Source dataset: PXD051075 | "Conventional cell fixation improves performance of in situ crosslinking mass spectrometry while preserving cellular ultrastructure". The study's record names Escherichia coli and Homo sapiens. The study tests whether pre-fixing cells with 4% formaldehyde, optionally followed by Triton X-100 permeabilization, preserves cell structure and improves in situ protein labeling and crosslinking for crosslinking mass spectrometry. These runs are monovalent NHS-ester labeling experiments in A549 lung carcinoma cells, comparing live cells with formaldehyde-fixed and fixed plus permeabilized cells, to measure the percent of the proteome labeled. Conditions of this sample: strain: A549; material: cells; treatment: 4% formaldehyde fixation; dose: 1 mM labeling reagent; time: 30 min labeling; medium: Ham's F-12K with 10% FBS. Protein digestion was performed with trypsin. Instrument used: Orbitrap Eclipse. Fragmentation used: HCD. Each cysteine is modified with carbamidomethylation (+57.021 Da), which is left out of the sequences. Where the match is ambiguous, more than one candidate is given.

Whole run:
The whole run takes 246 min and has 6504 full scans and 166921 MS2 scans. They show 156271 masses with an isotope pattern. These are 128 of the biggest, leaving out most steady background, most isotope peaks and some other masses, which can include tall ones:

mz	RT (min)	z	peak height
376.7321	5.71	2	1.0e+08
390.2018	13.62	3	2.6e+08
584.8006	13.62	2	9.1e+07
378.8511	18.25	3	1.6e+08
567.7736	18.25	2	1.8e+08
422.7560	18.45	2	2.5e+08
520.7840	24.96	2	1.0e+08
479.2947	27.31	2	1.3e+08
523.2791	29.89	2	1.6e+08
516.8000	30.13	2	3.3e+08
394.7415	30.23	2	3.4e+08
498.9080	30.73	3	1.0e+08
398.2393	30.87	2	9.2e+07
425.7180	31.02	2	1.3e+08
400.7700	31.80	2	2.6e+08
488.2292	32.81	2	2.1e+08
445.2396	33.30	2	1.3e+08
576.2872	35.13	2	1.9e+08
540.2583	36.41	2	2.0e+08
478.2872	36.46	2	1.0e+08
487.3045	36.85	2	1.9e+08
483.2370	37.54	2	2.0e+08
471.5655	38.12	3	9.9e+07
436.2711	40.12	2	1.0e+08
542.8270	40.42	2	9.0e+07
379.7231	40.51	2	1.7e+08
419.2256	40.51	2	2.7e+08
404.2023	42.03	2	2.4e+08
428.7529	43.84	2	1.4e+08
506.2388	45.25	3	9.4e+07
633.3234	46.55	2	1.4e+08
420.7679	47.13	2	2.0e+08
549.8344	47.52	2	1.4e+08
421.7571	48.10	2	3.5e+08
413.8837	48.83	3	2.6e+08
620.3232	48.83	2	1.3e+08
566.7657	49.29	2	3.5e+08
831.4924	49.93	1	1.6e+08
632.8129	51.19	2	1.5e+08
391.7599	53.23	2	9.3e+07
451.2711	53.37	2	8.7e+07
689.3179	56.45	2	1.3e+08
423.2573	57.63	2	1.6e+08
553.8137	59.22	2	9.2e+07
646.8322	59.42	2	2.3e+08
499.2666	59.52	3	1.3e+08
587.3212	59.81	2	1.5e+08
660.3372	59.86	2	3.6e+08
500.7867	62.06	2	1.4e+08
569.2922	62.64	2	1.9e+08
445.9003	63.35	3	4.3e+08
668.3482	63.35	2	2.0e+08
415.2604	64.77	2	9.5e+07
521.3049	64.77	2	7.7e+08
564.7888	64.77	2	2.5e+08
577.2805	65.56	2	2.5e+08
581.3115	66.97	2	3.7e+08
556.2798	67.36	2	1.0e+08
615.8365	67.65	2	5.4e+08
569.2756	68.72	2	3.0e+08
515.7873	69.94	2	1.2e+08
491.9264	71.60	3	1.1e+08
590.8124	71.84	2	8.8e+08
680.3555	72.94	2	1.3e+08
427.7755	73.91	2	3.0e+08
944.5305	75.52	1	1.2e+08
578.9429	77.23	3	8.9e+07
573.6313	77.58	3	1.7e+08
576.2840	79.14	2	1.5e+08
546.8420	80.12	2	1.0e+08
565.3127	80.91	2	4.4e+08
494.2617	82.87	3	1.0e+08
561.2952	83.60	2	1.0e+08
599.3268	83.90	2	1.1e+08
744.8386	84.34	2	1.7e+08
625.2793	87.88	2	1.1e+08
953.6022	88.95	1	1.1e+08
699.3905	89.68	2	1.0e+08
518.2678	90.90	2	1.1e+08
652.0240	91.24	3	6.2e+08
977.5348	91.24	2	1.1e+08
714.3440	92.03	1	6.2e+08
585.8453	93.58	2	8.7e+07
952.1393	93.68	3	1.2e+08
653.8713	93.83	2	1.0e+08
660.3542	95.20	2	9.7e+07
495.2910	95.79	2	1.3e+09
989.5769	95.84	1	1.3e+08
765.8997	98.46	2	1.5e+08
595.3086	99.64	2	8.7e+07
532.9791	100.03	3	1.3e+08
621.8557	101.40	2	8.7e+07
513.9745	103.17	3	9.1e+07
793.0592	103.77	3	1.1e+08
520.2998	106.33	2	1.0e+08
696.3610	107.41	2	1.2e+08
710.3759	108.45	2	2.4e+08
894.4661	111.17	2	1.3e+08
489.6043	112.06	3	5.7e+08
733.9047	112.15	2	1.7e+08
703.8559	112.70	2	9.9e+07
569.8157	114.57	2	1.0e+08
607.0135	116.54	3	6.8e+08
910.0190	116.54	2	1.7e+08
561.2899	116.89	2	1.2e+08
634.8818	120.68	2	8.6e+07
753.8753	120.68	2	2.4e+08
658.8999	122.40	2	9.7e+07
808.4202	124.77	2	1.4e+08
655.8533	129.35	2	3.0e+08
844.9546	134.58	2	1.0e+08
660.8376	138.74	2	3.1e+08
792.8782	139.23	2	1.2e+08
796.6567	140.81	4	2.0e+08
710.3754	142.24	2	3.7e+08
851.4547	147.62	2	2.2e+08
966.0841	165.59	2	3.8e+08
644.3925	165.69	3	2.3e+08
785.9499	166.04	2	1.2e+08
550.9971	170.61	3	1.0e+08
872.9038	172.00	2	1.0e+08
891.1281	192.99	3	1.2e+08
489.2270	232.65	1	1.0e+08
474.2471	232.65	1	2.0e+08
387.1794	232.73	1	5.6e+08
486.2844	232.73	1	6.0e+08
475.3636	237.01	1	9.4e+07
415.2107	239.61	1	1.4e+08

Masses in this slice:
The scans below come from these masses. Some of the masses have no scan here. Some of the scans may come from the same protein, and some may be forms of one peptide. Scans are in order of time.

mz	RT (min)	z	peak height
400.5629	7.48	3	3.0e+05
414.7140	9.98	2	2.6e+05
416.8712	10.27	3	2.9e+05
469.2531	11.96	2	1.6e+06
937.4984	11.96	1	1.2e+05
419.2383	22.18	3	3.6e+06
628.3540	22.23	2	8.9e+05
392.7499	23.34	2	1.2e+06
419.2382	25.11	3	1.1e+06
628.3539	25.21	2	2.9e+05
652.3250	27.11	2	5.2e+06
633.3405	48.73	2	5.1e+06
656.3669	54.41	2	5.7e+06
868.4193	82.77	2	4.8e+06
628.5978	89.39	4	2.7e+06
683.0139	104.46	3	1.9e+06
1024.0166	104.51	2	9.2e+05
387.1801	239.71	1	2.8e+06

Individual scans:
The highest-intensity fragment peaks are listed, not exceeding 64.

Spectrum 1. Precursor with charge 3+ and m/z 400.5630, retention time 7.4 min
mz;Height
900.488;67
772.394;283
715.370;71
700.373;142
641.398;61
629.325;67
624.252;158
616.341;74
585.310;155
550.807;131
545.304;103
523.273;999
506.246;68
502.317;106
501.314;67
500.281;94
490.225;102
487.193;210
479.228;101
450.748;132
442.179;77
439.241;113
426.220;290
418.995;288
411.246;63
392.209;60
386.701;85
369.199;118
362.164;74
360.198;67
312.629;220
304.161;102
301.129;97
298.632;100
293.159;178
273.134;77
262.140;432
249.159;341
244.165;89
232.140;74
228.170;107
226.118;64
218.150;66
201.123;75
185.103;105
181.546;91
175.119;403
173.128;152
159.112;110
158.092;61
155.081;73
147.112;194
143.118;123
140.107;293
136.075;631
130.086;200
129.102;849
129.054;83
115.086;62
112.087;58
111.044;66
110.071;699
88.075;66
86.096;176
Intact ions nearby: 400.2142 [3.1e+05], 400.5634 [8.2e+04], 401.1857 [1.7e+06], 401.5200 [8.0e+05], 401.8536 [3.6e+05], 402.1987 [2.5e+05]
Annotation: 175.119 -> y_1, 304.161 -> y_2, 490.225 -> y_4, 715.370 -> y_6, 772.394 -> y_7, 386.701 -> y_7²⁺, 900.488 -> y_8, 450.748 -> y_8²⁺, 500.281 -> y_9²⁺, 550.807 -> y_10²⁺, 201.123 -> b_2, 158.092 -> y_1-NH3, 173.128 -> a_2, 112.087 -> R-NH3 immonium
ID: VTVKGPKGEER
Reliability: confident

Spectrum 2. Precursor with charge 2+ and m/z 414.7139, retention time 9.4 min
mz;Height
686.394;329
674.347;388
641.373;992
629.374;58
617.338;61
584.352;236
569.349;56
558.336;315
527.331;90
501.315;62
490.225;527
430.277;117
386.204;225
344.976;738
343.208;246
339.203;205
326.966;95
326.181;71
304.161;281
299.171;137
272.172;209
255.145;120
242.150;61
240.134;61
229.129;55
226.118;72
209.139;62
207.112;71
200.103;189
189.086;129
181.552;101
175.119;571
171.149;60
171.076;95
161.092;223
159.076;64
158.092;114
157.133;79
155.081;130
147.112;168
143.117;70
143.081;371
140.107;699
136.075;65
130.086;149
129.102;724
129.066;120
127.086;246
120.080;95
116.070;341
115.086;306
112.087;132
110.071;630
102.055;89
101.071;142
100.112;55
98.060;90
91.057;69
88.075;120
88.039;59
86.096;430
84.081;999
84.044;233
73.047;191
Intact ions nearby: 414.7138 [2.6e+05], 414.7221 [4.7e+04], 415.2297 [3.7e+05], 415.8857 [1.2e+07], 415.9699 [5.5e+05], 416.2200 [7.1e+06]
Relative to scan 1, the neutral mass is about 371.25 Da lighter. Recurring here: that scan's y_1, y_2 and y_4.
Annotation: 175.119 -> y_1, 304.161 -> y_2, 490.225 -> y_4, 674.347 -> y_5, 386.204 -> y_6²⁺, 155.081 -> b_2, 339.203 -> b_3, 158.092 -> y_1-NH3, 127.086 -> a_2, 84.044 -> E-H2O immonium, 102.055 -> E immonium, 112.087 -> R-NH3 immonium
ID: GPK[Propionyl]GEER
Reliability: fairly confident

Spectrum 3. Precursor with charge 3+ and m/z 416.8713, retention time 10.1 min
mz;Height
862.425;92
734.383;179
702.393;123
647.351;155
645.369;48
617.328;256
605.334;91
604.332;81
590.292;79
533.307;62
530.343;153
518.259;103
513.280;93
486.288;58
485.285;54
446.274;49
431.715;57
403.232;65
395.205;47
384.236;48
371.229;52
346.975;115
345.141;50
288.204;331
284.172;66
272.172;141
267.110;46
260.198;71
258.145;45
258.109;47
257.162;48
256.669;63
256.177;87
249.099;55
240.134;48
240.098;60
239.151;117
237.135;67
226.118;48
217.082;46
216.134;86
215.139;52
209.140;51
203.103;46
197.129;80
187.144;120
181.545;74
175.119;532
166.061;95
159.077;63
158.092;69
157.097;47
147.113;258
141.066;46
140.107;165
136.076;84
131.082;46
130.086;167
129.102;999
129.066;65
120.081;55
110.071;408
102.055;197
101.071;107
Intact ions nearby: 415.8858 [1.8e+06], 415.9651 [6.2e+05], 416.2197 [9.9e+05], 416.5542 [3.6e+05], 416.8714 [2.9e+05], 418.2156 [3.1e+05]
Annotation: 175.119 -> y_1, 530.343 -> y_4, 645.369 -> y_5, 702.393 -> y_6, 862.425 -> y_7, 431.715 -> y_7²⁺, 157.097 -> b_2, 258.145 -> b_3, 158.092 -> y_1-NH3, 256.177 -> y_2-H2O, 257.162 -> y_2-NH3, 240.134 -> b_3-H2O, 129.102 -> a_2, 101.071 -> Q immonium, 102.055 -> E immonium
ID: VGTECGN[Deamidated]QKVR
Reliability: confident

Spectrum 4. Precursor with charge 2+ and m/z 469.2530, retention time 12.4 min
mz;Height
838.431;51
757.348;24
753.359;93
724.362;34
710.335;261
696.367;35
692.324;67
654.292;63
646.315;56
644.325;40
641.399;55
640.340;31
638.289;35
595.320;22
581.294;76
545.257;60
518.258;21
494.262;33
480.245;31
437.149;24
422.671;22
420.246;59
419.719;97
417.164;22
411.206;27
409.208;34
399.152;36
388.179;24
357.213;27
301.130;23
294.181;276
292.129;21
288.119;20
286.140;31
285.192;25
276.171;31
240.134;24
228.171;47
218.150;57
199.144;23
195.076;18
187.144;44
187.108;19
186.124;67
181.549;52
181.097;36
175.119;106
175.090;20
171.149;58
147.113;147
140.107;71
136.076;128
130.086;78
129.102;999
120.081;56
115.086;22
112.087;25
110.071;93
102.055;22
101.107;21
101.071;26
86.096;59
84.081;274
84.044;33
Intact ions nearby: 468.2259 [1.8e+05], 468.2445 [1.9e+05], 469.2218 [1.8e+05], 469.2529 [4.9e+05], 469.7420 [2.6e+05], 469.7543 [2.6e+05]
Annotation: 147.113 -> y_1, 294.181 -> y_2, 409.208 -> y_3, 480.245 -> y_4, 581.294 -> y_5, 710.335 -> y_6, 838.431 -> y_7, 419.719 -> y_7²⁺, 228.171 -> b_2, 357.213 -> b_3, 644.325 -> b_6, 129.102 -> y_1-H2O, 130.086 -> y_1-NH3, 276.171 -> y_2-H2O, 692.324 -> y_6-H2O, 411.206 -> y_7-NH3²⁺, 288.119 -> internal-TAD, 417.164 -> internal-ETAD, 84.044 -> E-H2O immonium, 84.081 -> K-NH3 immonium, 101.107 -> K immonium, 102.055 -> E immonium, 120.081 -> F immonium
ID: VKETADFK
Reliability: confident

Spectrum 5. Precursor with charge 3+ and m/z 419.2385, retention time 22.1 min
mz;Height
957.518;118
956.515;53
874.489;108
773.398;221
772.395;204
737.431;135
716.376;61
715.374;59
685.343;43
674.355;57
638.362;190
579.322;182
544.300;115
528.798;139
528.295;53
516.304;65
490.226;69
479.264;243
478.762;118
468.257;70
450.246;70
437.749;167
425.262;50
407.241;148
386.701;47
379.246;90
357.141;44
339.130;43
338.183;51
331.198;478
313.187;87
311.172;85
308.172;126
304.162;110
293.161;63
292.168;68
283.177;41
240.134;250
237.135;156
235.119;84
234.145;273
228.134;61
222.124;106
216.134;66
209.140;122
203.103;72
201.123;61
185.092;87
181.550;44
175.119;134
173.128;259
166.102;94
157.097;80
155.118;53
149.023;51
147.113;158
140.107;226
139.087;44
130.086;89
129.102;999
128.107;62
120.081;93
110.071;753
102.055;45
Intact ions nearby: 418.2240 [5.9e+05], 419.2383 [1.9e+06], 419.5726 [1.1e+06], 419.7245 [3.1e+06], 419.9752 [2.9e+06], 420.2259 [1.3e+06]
Against scan 1, this peptide measures about 56.03 Da heavier. Shared peaks include scan 1's b_2, y_1, y_2, y_4, y_6, y_7 and y_7²⁺. Moved by the same mass, divided by the ion's charge: that scan's y_8 to 956.515, y_8²⁺ to 478.762, y_9²⁺ to 528.295.
Annotation: 175.119 -> y_1, 304.162 -> y_2, 490.226 -> y_4, 715.374 -> y_6, 772.395 -> y_7, 386.701 -> y_7²⁺, 956.515 -> y_8, 478.762 -> y_8²⁺, 528.295 -> y_9²⁺, 201.123 -> b_2, 234.145 -> b_4-NH3²⁺, 173.128 -> a_2, 102.055 -> E immonium
ID: VTVK[Propionyl]GPKGEER
Reliability: fairly confident

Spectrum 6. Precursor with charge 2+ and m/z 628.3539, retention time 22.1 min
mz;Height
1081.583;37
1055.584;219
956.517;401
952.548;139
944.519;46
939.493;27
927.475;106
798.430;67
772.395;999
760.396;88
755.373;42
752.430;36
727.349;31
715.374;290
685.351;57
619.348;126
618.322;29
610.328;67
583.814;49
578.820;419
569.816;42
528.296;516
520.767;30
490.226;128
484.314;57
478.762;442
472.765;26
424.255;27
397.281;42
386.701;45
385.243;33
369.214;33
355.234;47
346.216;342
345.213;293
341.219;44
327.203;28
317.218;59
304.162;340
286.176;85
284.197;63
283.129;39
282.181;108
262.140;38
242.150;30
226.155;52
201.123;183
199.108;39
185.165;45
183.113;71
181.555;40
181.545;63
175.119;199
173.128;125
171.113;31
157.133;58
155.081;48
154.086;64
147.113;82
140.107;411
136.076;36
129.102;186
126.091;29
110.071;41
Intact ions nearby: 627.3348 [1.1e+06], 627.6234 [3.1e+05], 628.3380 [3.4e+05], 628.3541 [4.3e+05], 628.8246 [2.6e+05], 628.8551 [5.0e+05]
The same neutral mass as scan 5, in a different charge state and at about the same time. The peaks in common include scan 5's y_2, y_4, y_6, y_7, y_7²⁺, y_8, y_8²⁺ and y_9²⁺.
Annotation: 175.119 -> y_1, 304.162 -> y_2, 490.226 -> y_4, 618.322 -> y_5, 715.374 -> y_6, 772.395 -> y_7, 386.701 -> y_7²⁺, 956.517 -> y_8, 478.762 -> y_8²⁺, 1055.584 -> y_9, 528.296 -> y_9²⁺, 578.820 -> y_10²⁺, 201.123 -> b_2, 484.314 -> b_4, 952.548 -> b_9, 1081.583 -> b_10, 755.373 -> y_7-NH3, 939.493 -> y_8-NH3, 569.816 -> y_10-H2O²⁺, 183.113 -> b_2-H2O, 282.181 -> b_3-H2O, 173.128 -> a_2, 619.348 -> prec-H2O²⁺, 155.081 -> internal-GP, 226.155 -> internal-PK, 242.150 -> internal-K[Propionyl]G, 284.197 -> internal-VK[Propionyl], 341.219 -> internal-VK[Propionyl]G, 385.243 -> internal-TVK[Propionyl]
ID: VTVK[Propionyl]GPKGEER
Reliability: fairly confident

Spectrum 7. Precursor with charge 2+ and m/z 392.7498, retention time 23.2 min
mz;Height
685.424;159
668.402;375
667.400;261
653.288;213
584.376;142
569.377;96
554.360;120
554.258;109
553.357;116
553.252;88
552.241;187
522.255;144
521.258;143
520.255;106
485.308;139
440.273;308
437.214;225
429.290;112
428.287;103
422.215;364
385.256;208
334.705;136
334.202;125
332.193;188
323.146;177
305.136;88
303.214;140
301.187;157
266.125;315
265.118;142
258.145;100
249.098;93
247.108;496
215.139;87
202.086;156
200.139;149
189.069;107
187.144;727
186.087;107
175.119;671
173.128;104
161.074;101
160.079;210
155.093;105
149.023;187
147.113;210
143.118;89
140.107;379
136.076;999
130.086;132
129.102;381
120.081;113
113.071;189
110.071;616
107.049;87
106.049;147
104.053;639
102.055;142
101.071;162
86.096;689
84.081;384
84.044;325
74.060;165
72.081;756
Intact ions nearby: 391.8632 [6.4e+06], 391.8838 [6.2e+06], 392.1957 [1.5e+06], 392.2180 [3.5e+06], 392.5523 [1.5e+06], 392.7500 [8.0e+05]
Against scan 6, the neutral mass is about 471.21 Da lighter. Moved by the same mass: that scan's y_5 to 147.113 (y_1 here), y_7 to 301.187 (y_3 here), y_8 to 485.308 (y_4 here), y_9 to 584.376 (y_5 here).
Annotation: 147.113 -> y_1, 301.187 -> y_3, 485.308 -> y_4, 584.376 -> y_5, 685.424 -> y_6, 129.102 -> y_1-H2O, 130.086 -> y_1-NH3, 668.402 -> y_6-NH3, 334.705 -> y_6-NH3²⁺, 173.128 -> a_2, 72.081 -> V immonium, 74.060 -> T immonium, 84.081 -> K-NH3 immonium
ID: VTVK[Propionyl]GPK
Reliability: leaning

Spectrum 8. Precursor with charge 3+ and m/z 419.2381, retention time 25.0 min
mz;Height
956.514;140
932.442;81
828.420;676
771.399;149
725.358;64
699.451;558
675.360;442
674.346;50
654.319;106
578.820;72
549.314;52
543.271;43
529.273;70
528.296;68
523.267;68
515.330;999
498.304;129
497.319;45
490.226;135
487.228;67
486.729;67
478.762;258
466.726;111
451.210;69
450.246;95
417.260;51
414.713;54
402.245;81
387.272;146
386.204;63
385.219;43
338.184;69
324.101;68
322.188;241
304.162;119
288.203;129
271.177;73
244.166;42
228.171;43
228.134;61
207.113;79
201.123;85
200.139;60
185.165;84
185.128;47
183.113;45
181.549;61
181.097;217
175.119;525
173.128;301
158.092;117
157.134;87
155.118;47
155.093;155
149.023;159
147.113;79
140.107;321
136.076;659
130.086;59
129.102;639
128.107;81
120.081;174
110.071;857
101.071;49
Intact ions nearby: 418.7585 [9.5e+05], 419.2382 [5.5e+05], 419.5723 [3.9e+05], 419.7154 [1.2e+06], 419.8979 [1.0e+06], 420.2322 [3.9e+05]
Same neutral mass as scan 6, at another charge, but 3 min later. A modification may sit on another residue here, which would move the fragments between the two sites. The peaks in common include scan 6's b_2, y_1, y_2, y_4, y_8, y_8²⁺, y_9²⁺ and y_10²⁺.
Annotation: 175.119 -> y_1, 304.162 -> y_2, 490.226 -> y_4, 674.346 -> y_5, 771.399 -> y_6, 386.204 -> y_6²⁺, 828.420 -> y_7, 414.713 -> y_7²⁺, 956.514 -> y_8, 478.762 -> y_8²⁺, 528.296 -> y_9²⁺, 578.820 -> y_10²⁺, 201.123 -> b_2, 158.092 -> y_1-NH3, 183.113 -> b_2-H2O, 173.128 -> a_2
ID: VTVKGPK[Propionyl]GEER
Reliability: fairly confident

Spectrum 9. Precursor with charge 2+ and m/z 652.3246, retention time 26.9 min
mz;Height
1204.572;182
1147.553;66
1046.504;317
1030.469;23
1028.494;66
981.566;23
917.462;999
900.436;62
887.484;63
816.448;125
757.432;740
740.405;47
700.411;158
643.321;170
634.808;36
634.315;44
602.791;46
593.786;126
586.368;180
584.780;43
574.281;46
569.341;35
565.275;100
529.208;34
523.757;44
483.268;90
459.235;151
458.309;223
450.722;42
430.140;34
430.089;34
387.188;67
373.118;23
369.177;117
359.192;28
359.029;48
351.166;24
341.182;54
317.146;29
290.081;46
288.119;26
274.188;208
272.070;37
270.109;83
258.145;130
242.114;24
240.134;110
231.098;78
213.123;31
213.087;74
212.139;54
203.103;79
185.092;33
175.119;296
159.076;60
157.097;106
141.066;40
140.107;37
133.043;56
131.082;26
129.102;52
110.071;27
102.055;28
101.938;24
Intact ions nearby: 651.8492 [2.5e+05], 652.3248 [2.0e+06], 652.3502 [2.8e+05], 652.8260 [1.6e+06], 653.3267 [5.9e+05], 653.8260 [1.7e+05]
Against scan 3, the neutral mass is about 55.04 Da heavier. Recurring here: that scan's b_2, b_3 and y_1. Moved by the same mass, divided by the ion's charge: that scan's y_5 to 700.411, y_6 to 757.432, y_7 to 917.462, y_7²⁺ to 459.235.
Annotation: 175.119 -> y_1, 274.188 -> y_2, 458.309 -> y_3, 586.368 -> y_4, 700.411 -> y_5, 757.432 -> y_6, 917.462 -> y_7, 459.235 -> y_7²⁺, 1046.504 -> y_8, 523.757 -> y_8²⁺, 1147.553 -> y_9, 574.281 -> y_9²⁺, 1204.572 -> y_10, 602.791 -> y_10²⁺, 157.097 -> b_2, 258.145 -> b_3, 387.188 -> b_4, 1030.469 -> b_9, 565.275 -> b_10²⁺, 569.341 -> y_4-NH3, 740.405 -> y_6-NH3, 900.436 -> y_7-NH3, 450.722 -> y_7-NH3²⁺, 1028.494 -> y_8-H2O, 593.786 -> y_10-H2O²⁺, 240.134 -> b_3-H2O, 369.177 -> b_4-H2O, 529.208 -> b_5-H2O, 129.102 -> a_2, 359.192 -> a_4, 643.321 -> prec-H2O²⁺, 131.082 -> internal-GT-CO, 141.066 -> internal-GT-H2O, 159.076 -> internal-GT, 203.103 -> internal-TE-CO, 213.087 -> internal-TE-H2O, 231.098 -> internal-TE, 270.109 -> internal-GTE-H2O, 272.070 -> internal-EC-H2O, 288.119 -> internal-GTE, 290.081 -> internal-EC, 102.055 -> E immonium, 133.043 -> C(cam) immonium
ID: VGTECGNQK[Propionyl]VR
Reliability: fairly confident

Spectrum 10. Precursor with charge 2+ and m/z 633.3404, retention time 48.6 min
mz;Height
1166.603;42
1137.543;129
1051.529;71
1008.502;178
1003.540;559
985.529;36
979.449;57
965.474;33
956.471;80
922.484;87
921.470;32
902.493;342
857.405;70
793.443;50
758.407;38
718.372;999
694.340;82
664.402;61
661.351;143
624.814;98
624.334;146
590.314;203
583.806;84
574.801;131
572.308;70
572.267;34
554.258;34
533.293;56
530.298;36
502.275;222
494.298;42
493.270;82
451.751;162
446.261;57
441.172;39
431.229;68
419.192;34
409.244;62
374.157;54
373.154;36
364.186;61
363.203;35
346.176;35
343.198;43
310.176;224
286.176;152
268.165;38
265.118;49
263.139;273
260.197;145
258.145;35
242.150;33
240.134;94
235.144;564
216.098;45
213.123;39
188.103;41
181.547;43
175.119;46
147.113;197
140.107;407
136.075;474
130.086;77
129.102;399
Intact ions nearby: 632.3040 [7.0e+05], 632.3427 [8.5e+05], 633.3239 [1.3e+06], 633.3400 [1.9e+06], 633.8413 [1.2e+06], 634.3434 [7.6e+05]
Annotation: 147.113 -> y_1, 260.197 -> y_2, 446.261 -> y_4, 533.293 -> y_5, 590.314 -> y_6, 661.351 -> y_7, 718.372 -> y_8, 902.493 -> y_9, 451.751 -> y_9²⁺, 1003.540 -> y_10, 502.275 -> y_10²⁺, 1166.603 -> y_11, 583.806 -> y_11²⁺, 263.139 -> b_2, 364.186 -> b_3, 129.102 -> y_1-H2O, 130.086 -> y_1-NH3, 572.308 -> y_6-H2O, 985.529 -> y_10-H2O, 493.270 -> y_10-H2O²⁺, 574.801 -> y_11-H2O²⁺, 346.176 -> b_3-H2O, 530.298 -> b_4-H2O, 235.144 -> a_2, 624.334 -> prec-H2O²⁺, 216.098 -> internal-AGS, 242.150 -> internal-K[Propionyl]G, 265.118 -> internal-YT, 268.165 -> internal-TK[Propionyl]-H2O, 286.176 -> internal-TK[Propionyl], 343.198 -> internal-TK[Propionyl]G, 136.075 -> Y immonium
ID: VYTK[Propionyl]GAGSGELK
Reliability: fairly confident

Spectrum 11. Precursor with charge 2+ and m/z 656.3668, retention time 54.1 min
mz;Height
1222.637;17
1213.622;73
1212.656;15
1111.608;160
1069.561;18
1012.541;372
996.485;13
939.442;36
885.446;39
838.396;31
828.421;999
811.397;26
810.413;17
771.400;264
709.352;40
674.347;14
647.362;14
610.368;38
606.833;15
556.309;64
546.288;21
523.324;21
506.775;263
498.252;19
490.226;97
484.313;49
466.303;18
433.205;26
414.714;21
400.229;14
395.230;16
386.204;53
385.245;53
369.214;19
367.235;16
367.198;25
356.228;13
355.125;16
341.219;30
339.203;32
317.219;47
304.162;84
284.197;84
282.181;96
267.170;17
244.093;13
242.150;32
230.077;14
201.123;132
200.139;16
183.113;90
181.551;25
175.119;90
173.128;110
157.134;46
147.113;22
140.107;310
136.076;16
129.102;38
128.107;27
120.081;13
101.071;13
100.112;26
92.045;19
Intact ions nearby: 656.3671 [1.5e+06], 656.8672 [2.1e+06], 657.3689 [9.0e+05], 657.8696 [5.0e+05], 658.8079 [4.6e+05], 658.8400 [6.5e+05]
Against scan 5, this peptide measures about 56.03 Da heavier. The peaks in common include scan 5's b_2, y_1, y_2 and y_4. Shifted by that mass, divided by the ion's charge: that scan's y_6 to 771.400, y_7 to 828.421, y_7²⁺ to 414.714, y_8 to 1012.541, y_8²⁺ to 506.775.
Annotation: 175.119 -> y_1, 304.162 -> y_2, 433.205 -> y_3, 490.226 -> y_4, 674.347 -> y_5, 771.400 -> y_6, 386.204 -> y_6²⁺, 828.421 -> y_7, 414.714 -> y_7²⁺, 1012.541 -> y_8, 506.775 -> y_8²⁺, 1111.608 -> y_9, 556.309 -> y_9²⁺, 1212.656 -> y_10, 606.833 -> y_10²⁺, 201.123 -> b_2, 484.313 -> b_4, 810.413 -> y_7-H2O, 811.397 -> y_7-NH3, 183.113 -> b_2-H2O, 282.181 -> b_3-H2O, 466.303 -> b_4-H2O, 523.324 -> b_5-H2O, 173.128 -> a_2, 647.362 -> prec-H2O²⁺, 242.150 -> internal-K[Propionyl]G, 284.197 -> internal-VK[Propionyl], 339.203 -> internal-K[Propionyl]GP, 341.219 -> internal-VK[Propionyl]G, 367.235 -> internal-TVK[Propionyl]-H2O, 385.245 -> internal-TVK[Propionyl]
ID: VTVK[Propionyl]GPK[Propionyl]GEER
Reliability: fairly confident

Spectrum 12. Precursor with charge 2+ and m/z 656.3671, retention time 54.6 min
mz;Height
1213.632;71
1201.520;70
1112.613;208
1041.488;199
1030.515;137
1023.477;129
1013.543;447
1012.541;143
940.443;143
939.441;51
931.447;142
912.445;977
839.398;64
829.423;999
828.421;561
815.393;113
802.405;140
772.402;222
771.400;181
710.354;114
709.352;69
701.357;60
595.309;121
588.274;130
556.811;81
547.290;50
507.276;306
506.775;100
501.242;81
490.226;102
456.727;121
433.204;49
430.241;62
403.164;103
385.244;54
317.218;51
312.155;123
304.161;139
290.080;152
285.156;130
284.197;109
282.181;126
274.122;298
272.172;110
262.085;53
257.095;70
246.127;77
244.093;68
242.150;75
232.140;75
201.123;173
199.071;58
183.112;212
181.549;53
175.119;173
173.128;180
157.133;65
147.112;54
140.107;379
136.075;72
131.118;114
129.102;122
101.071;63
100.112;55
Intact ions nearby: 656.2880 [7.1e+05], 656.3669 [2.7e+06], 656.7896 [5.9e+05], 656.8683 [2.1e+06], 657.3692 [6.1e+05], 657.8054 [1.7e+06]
The same precursor as scan 11. Recurring here: that scan's y_1, y_2, y_3, y_4, y_6, y_7, y_8 and y_8²⁺.
Annotation: 175.119 -> y_1, 304.161 -> y_2, 433.204 -> y_3, 490.226 -> y_4, 771.400 -> y_6, 828.421 -> y_7, 1012.541 -> y_8, 506.775 -> y_8²⁺, 201.123 -> b_2, 183.112 -> b_2-H2O, 282.181 -> b_3-H2O, 173.128 -> a_2, 385.244 -> internal-TVK[Propionyl]
ID: VTVK[Propionyl]GPK[Propionyl]GEER
Reliability: fairly confident

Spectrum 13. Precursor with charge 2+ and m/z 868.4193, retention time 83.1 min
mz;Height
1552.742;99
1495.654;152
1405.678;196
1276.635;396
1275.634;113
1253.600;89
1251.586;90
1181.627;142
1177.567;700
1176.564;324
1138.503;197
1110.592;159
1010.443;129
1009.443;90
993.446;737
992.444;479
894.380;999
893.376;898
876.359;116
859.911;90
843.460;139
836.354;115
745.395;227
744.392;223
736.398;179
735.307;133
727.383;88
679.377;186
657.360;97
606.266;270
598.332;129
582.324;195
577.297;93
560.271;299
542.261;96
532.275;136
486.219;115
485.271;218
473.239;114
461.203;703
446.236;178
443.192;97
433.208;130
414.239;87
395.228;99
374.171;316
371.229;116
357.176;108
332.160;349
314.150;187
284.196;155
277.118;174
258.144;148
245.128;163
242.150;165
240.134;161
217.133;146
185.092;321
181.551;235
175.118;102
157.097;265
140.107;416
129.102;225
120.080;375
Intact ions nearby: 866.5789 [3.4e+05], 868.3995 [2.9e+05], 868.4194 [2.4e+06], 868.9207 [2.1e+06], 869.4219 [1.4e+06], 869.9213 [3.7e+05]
Annotation: 446.236 -> y_4, 606.266 -> y_5, 735.307 -> y_6, 836.354 -> y_7, 893.376 -> y_8, 992.444 -> y_9, 1176.564 -> y_10, 1275.634 -> y_11, 185.092 -> b_2, 332.160 -> b_3, 461.203 -> b_4, 560.271 -> b_5, 744.392 -> b_6, 843.460 -> b_7, 129.102 -> y_1-H2O, 258.144 -> y_2-NH3, 314.150 -> b_3-H2O, 443.192 -> b_4-H2O, 542.261 -> b_5-H2O, 157.097 -> a_2, 433.208 -> a_4, 532.275 -> a_5, 859.911 -> prec-NH3²⁺, 217.133 -> internal-PF-CO, 245.128 -> internal-PF, 277.118 -> internal-FE, 284.196 -> internal-VK[Propionyl], 374.171 -> internal-PFE, 473.239 -> internal-PFEV, 657.360 -> internal-PFEVK[Propionyl], 120.080 -> F immonium, 894.380 -> y_8 13C
ID: SPFEVK[Propionyl]VGTECGNQK
Reliability: fairly confident

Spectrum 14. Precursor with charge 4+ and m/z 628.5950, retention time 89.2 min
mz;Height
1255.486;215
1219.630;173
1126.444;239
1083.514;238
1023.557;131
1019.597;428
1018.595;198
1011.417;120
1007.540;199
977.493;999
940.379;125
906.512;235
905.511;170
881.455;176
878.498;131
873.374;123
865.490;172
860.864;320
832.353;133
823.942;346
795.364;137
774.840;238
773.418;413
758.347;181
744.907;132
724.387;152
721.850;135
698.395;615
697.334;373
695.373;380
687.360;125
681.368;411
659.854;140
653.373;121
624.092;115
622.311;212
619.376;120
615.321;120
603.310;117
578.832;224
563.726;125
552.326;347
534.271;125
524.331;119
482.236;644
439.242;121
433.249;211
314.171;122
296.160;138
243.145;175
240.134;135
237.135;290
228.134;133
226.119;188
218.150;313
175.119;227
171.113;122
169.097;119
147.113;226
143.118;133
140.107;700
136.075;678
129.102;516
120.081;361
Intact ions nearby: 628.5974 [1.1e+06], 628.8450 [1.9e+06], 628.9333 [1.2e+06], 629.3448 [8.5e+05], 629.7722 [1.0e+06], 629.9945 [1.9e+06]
Annotation: 147.113 -> y_1, 218.150 -> y_2, 977.493 -> y_9, 1219.630 -> y_11, 659.854 -> y_12²⁺, 695.373 -> y_13²⁺, 744.907 -> y_14²⁺, 773.418 -> y_15²⁺, 823.942 -> y_16²⁺, 439.242 -> b_5, 552.326 -> b_6, 681.368 -> b_7, 865.490 -> b_8, 433.249 -> b_8²⁺, 1023.557 -> b_10, 129.102 -> y_1-H2O, 524.331 -> a_6, 653.373 -> a_7, 624.092 -> prec-H2O⁴⁺, 228.134 -> internal-GVA, 120.081 -> F immonium
ID: ARGPGLEK[Propionyl]TGVAVNKPAEFTVDAK
Reliability: fairly confident

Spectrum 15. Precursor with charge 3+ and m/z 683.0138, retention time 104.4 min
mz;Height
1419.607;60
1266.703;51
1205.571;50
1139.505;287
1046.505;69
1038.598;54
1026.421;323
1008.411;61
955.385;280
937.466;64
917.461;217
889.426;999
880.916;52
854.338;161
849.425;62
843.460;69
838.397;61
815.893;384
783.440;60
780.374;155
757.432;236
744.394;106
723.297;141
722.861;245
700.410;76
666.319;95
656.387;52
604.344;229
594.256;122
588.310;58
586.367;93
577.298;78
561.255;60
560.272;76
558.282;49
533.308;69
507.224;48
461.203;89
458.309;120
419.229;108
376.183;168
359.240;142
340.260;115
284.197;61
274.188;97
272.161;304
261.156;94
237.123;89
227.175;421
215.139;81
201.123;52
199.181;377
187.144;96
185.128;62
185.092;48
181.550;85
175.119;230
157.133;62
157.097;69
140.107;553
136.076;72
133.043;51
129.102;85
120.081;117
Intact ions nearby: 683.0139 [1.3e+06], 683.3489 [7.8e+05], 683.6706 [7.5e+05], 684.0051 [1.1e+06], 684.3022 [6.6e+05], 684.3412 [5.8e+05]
Compared with scan 13, this peptide measures about 311.20 Da heavier. Recurring here: scan 13's b_2, b_4, b_5, b_6 and b_7. Shifted by that mass: that scan's y_4 to 757.432 (y_6 here), y_5 to 917.461 (y_7 here), y_6 to 1046.505 (y_8 here).
Annotation: 175.119 -> y_1, 274.188 -> y_2, 458.309 -> y_3, 586.367 -> y_4, 700.410 -> y_5, 757.432 -> y_6, 917.461 -> y_7, 1046.505 -> y_8, 185.092 -> b_2, 461.203 -> b_4, 560.272 -> b_5, 744.394 -> b_6, 843.460 -> b_7, 157.097 -> a_2, 120.081 -> F immonium, 133.043 -> C(cam) immonium
ID: SPFEVK[Propionyl]VGTECGNQK[Propionyl]VR
Reliability: fairly confident

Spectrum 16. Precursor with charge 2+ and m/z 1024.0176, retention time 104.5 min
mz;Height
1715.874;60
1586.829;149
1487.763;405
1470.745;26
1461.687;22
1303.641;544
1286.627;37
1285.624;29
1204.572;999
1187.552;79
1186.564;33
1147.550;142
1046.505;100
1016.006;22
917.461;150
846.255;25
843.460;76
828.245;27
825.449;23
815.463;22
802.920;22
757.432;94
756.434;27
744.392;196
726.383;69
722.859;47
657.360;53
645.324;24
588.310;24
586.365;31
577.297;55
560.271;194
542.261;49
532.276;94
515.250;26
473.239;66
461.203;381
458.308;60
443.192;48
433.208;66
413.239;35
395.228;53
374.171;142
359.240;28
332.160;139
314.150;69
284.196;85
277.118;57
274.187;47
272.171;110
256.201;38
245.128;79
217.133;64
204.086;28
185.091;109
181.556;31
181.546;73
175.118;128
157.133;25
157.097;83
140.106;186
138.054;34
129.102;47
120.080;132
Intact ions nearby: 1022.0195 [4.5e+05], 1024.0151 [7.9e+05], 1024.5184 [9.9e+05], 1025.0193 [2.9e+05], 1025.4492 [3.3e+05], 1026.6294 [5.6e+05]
Same neutral mass as scan 15, in a different charge state and at about the same time. The peaks in common include that scan's b_7, y_1, y_2, y_3, y_4, y_6, y_7 and y_8.
Annotation: 175.118 -> y_1, 274.187 -> y_2, 458.308 -> y_3, 586.365 -> y_4, 757.432 -> y_6, 917.461 -> y_7, 1046.505 -> y_8, 1147.550 -> y_9, 1204.572 -> y_10, 1303.641 -> y_11, 1487.763 -> y_12, 1586.829 -> y_13, 1715.874 -> y_14, 185.091 -> b_2, 332.160 -> b_3, 461.203 -> b_4, 560.271 -> b_5, 744.392 -> b_6, 843.460 -> b_7, 1186.564 -> y_10-H2O, 1187.552 -> y_10-NH3, 1285.624 -> y_11-H2O, 1470.745 -> y_12-NH3, 314.150 -> b_3-H2O, 443.192 -> b_4-H2O, 542.261 -> b_5-H2O, 726.383 -> b_6-H2O, 825.449 -> b_7-H2O, 157.097 -> a_2, 433.208 -> a_4, 532.276 -> a_5, 815.463 -> a_7, 217.133 -> internal-PF-CO, 245.128 -> internal-PF, 256.201 -> internal-VK[Propionyl]-CO, 277.118 -> internal-FE, 284.196 -> internal-VK[Propionyl], 374.171 -> internal-PFE, 395.228 -> internal-EVK[Propionyl]-H2O, 413.239 -> internal-EVK[Propionyl], 473.239 -> internal-PFEV, 657.360 -> internal-PFEVK[Propionyl], 120.080 -> F immonium, 1286.627 -> y_11-H2O 13C
ID: SPFEVK[Propionyl]VGTECGNQK[Propionyl]VR
Reliability: fairly confident

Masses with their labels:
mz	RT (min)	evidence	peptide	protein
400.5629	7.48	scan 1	VTVKGPKGEER	FLNA
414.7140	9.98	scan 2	GPK[Propionyl]GEER	FLNA
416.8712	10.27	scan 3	VGTECGN[Deamidated]QKVR	FLNA
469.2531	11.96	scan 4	VKETADFK	FLNA
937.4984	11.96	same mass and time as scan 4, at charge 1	VKETADFK	FLNA
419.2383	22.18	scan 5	VTVK[Propionyl]GPKGEER	FLNA
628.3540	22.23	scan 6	VTVK[Propionyl]GPKGEER	FLNA
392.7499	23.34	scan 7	VTVK[Propionyl]GPK (uncertain)	FLNA (or a close relative), if the peptide is right
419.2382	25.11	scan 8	VTVKGPK[Propionyl]GEER	FLNA
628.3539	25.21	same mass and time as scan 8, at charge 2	VTVKGPK[Propionyl]GEER	FLNA
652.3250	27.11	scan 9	VGTECGNQK[Propionyl]VR	FLNA
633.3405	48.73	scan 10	VYTK[Propionyl]GAGSGELK	FLNA
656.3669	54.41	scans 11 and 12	VTVK[Propionyl]GPK[Propionyl]GEER	FLNA
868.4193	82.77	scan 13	SPFEVK[Propionyl]VGTECGNQK	FLNA
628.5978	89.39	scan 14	ARGPGLEK[Propionyl]TGVAVNKPAEFTVDAK	FLNA
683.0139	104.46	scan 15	SPFEVK[Propionyl]VGTECGNQK[Propionyl]VR	FLNA
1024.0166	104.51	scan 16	SPFEVK[Propionyl]VGTECGNQK[Propionyl]VR	FLNA
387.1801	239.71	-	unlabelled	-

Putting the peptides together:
- Scans 1, 2, 3, 4, 5, 6, 8, 9, 10, 11, 12, 13, 14, 15 and 16: 8 peptides of Filamin-A (FLNA, P21333). These scans cover residues 497-527, 564-580 and 677-700 of its 2647 residues. Scan 7 may belong here too.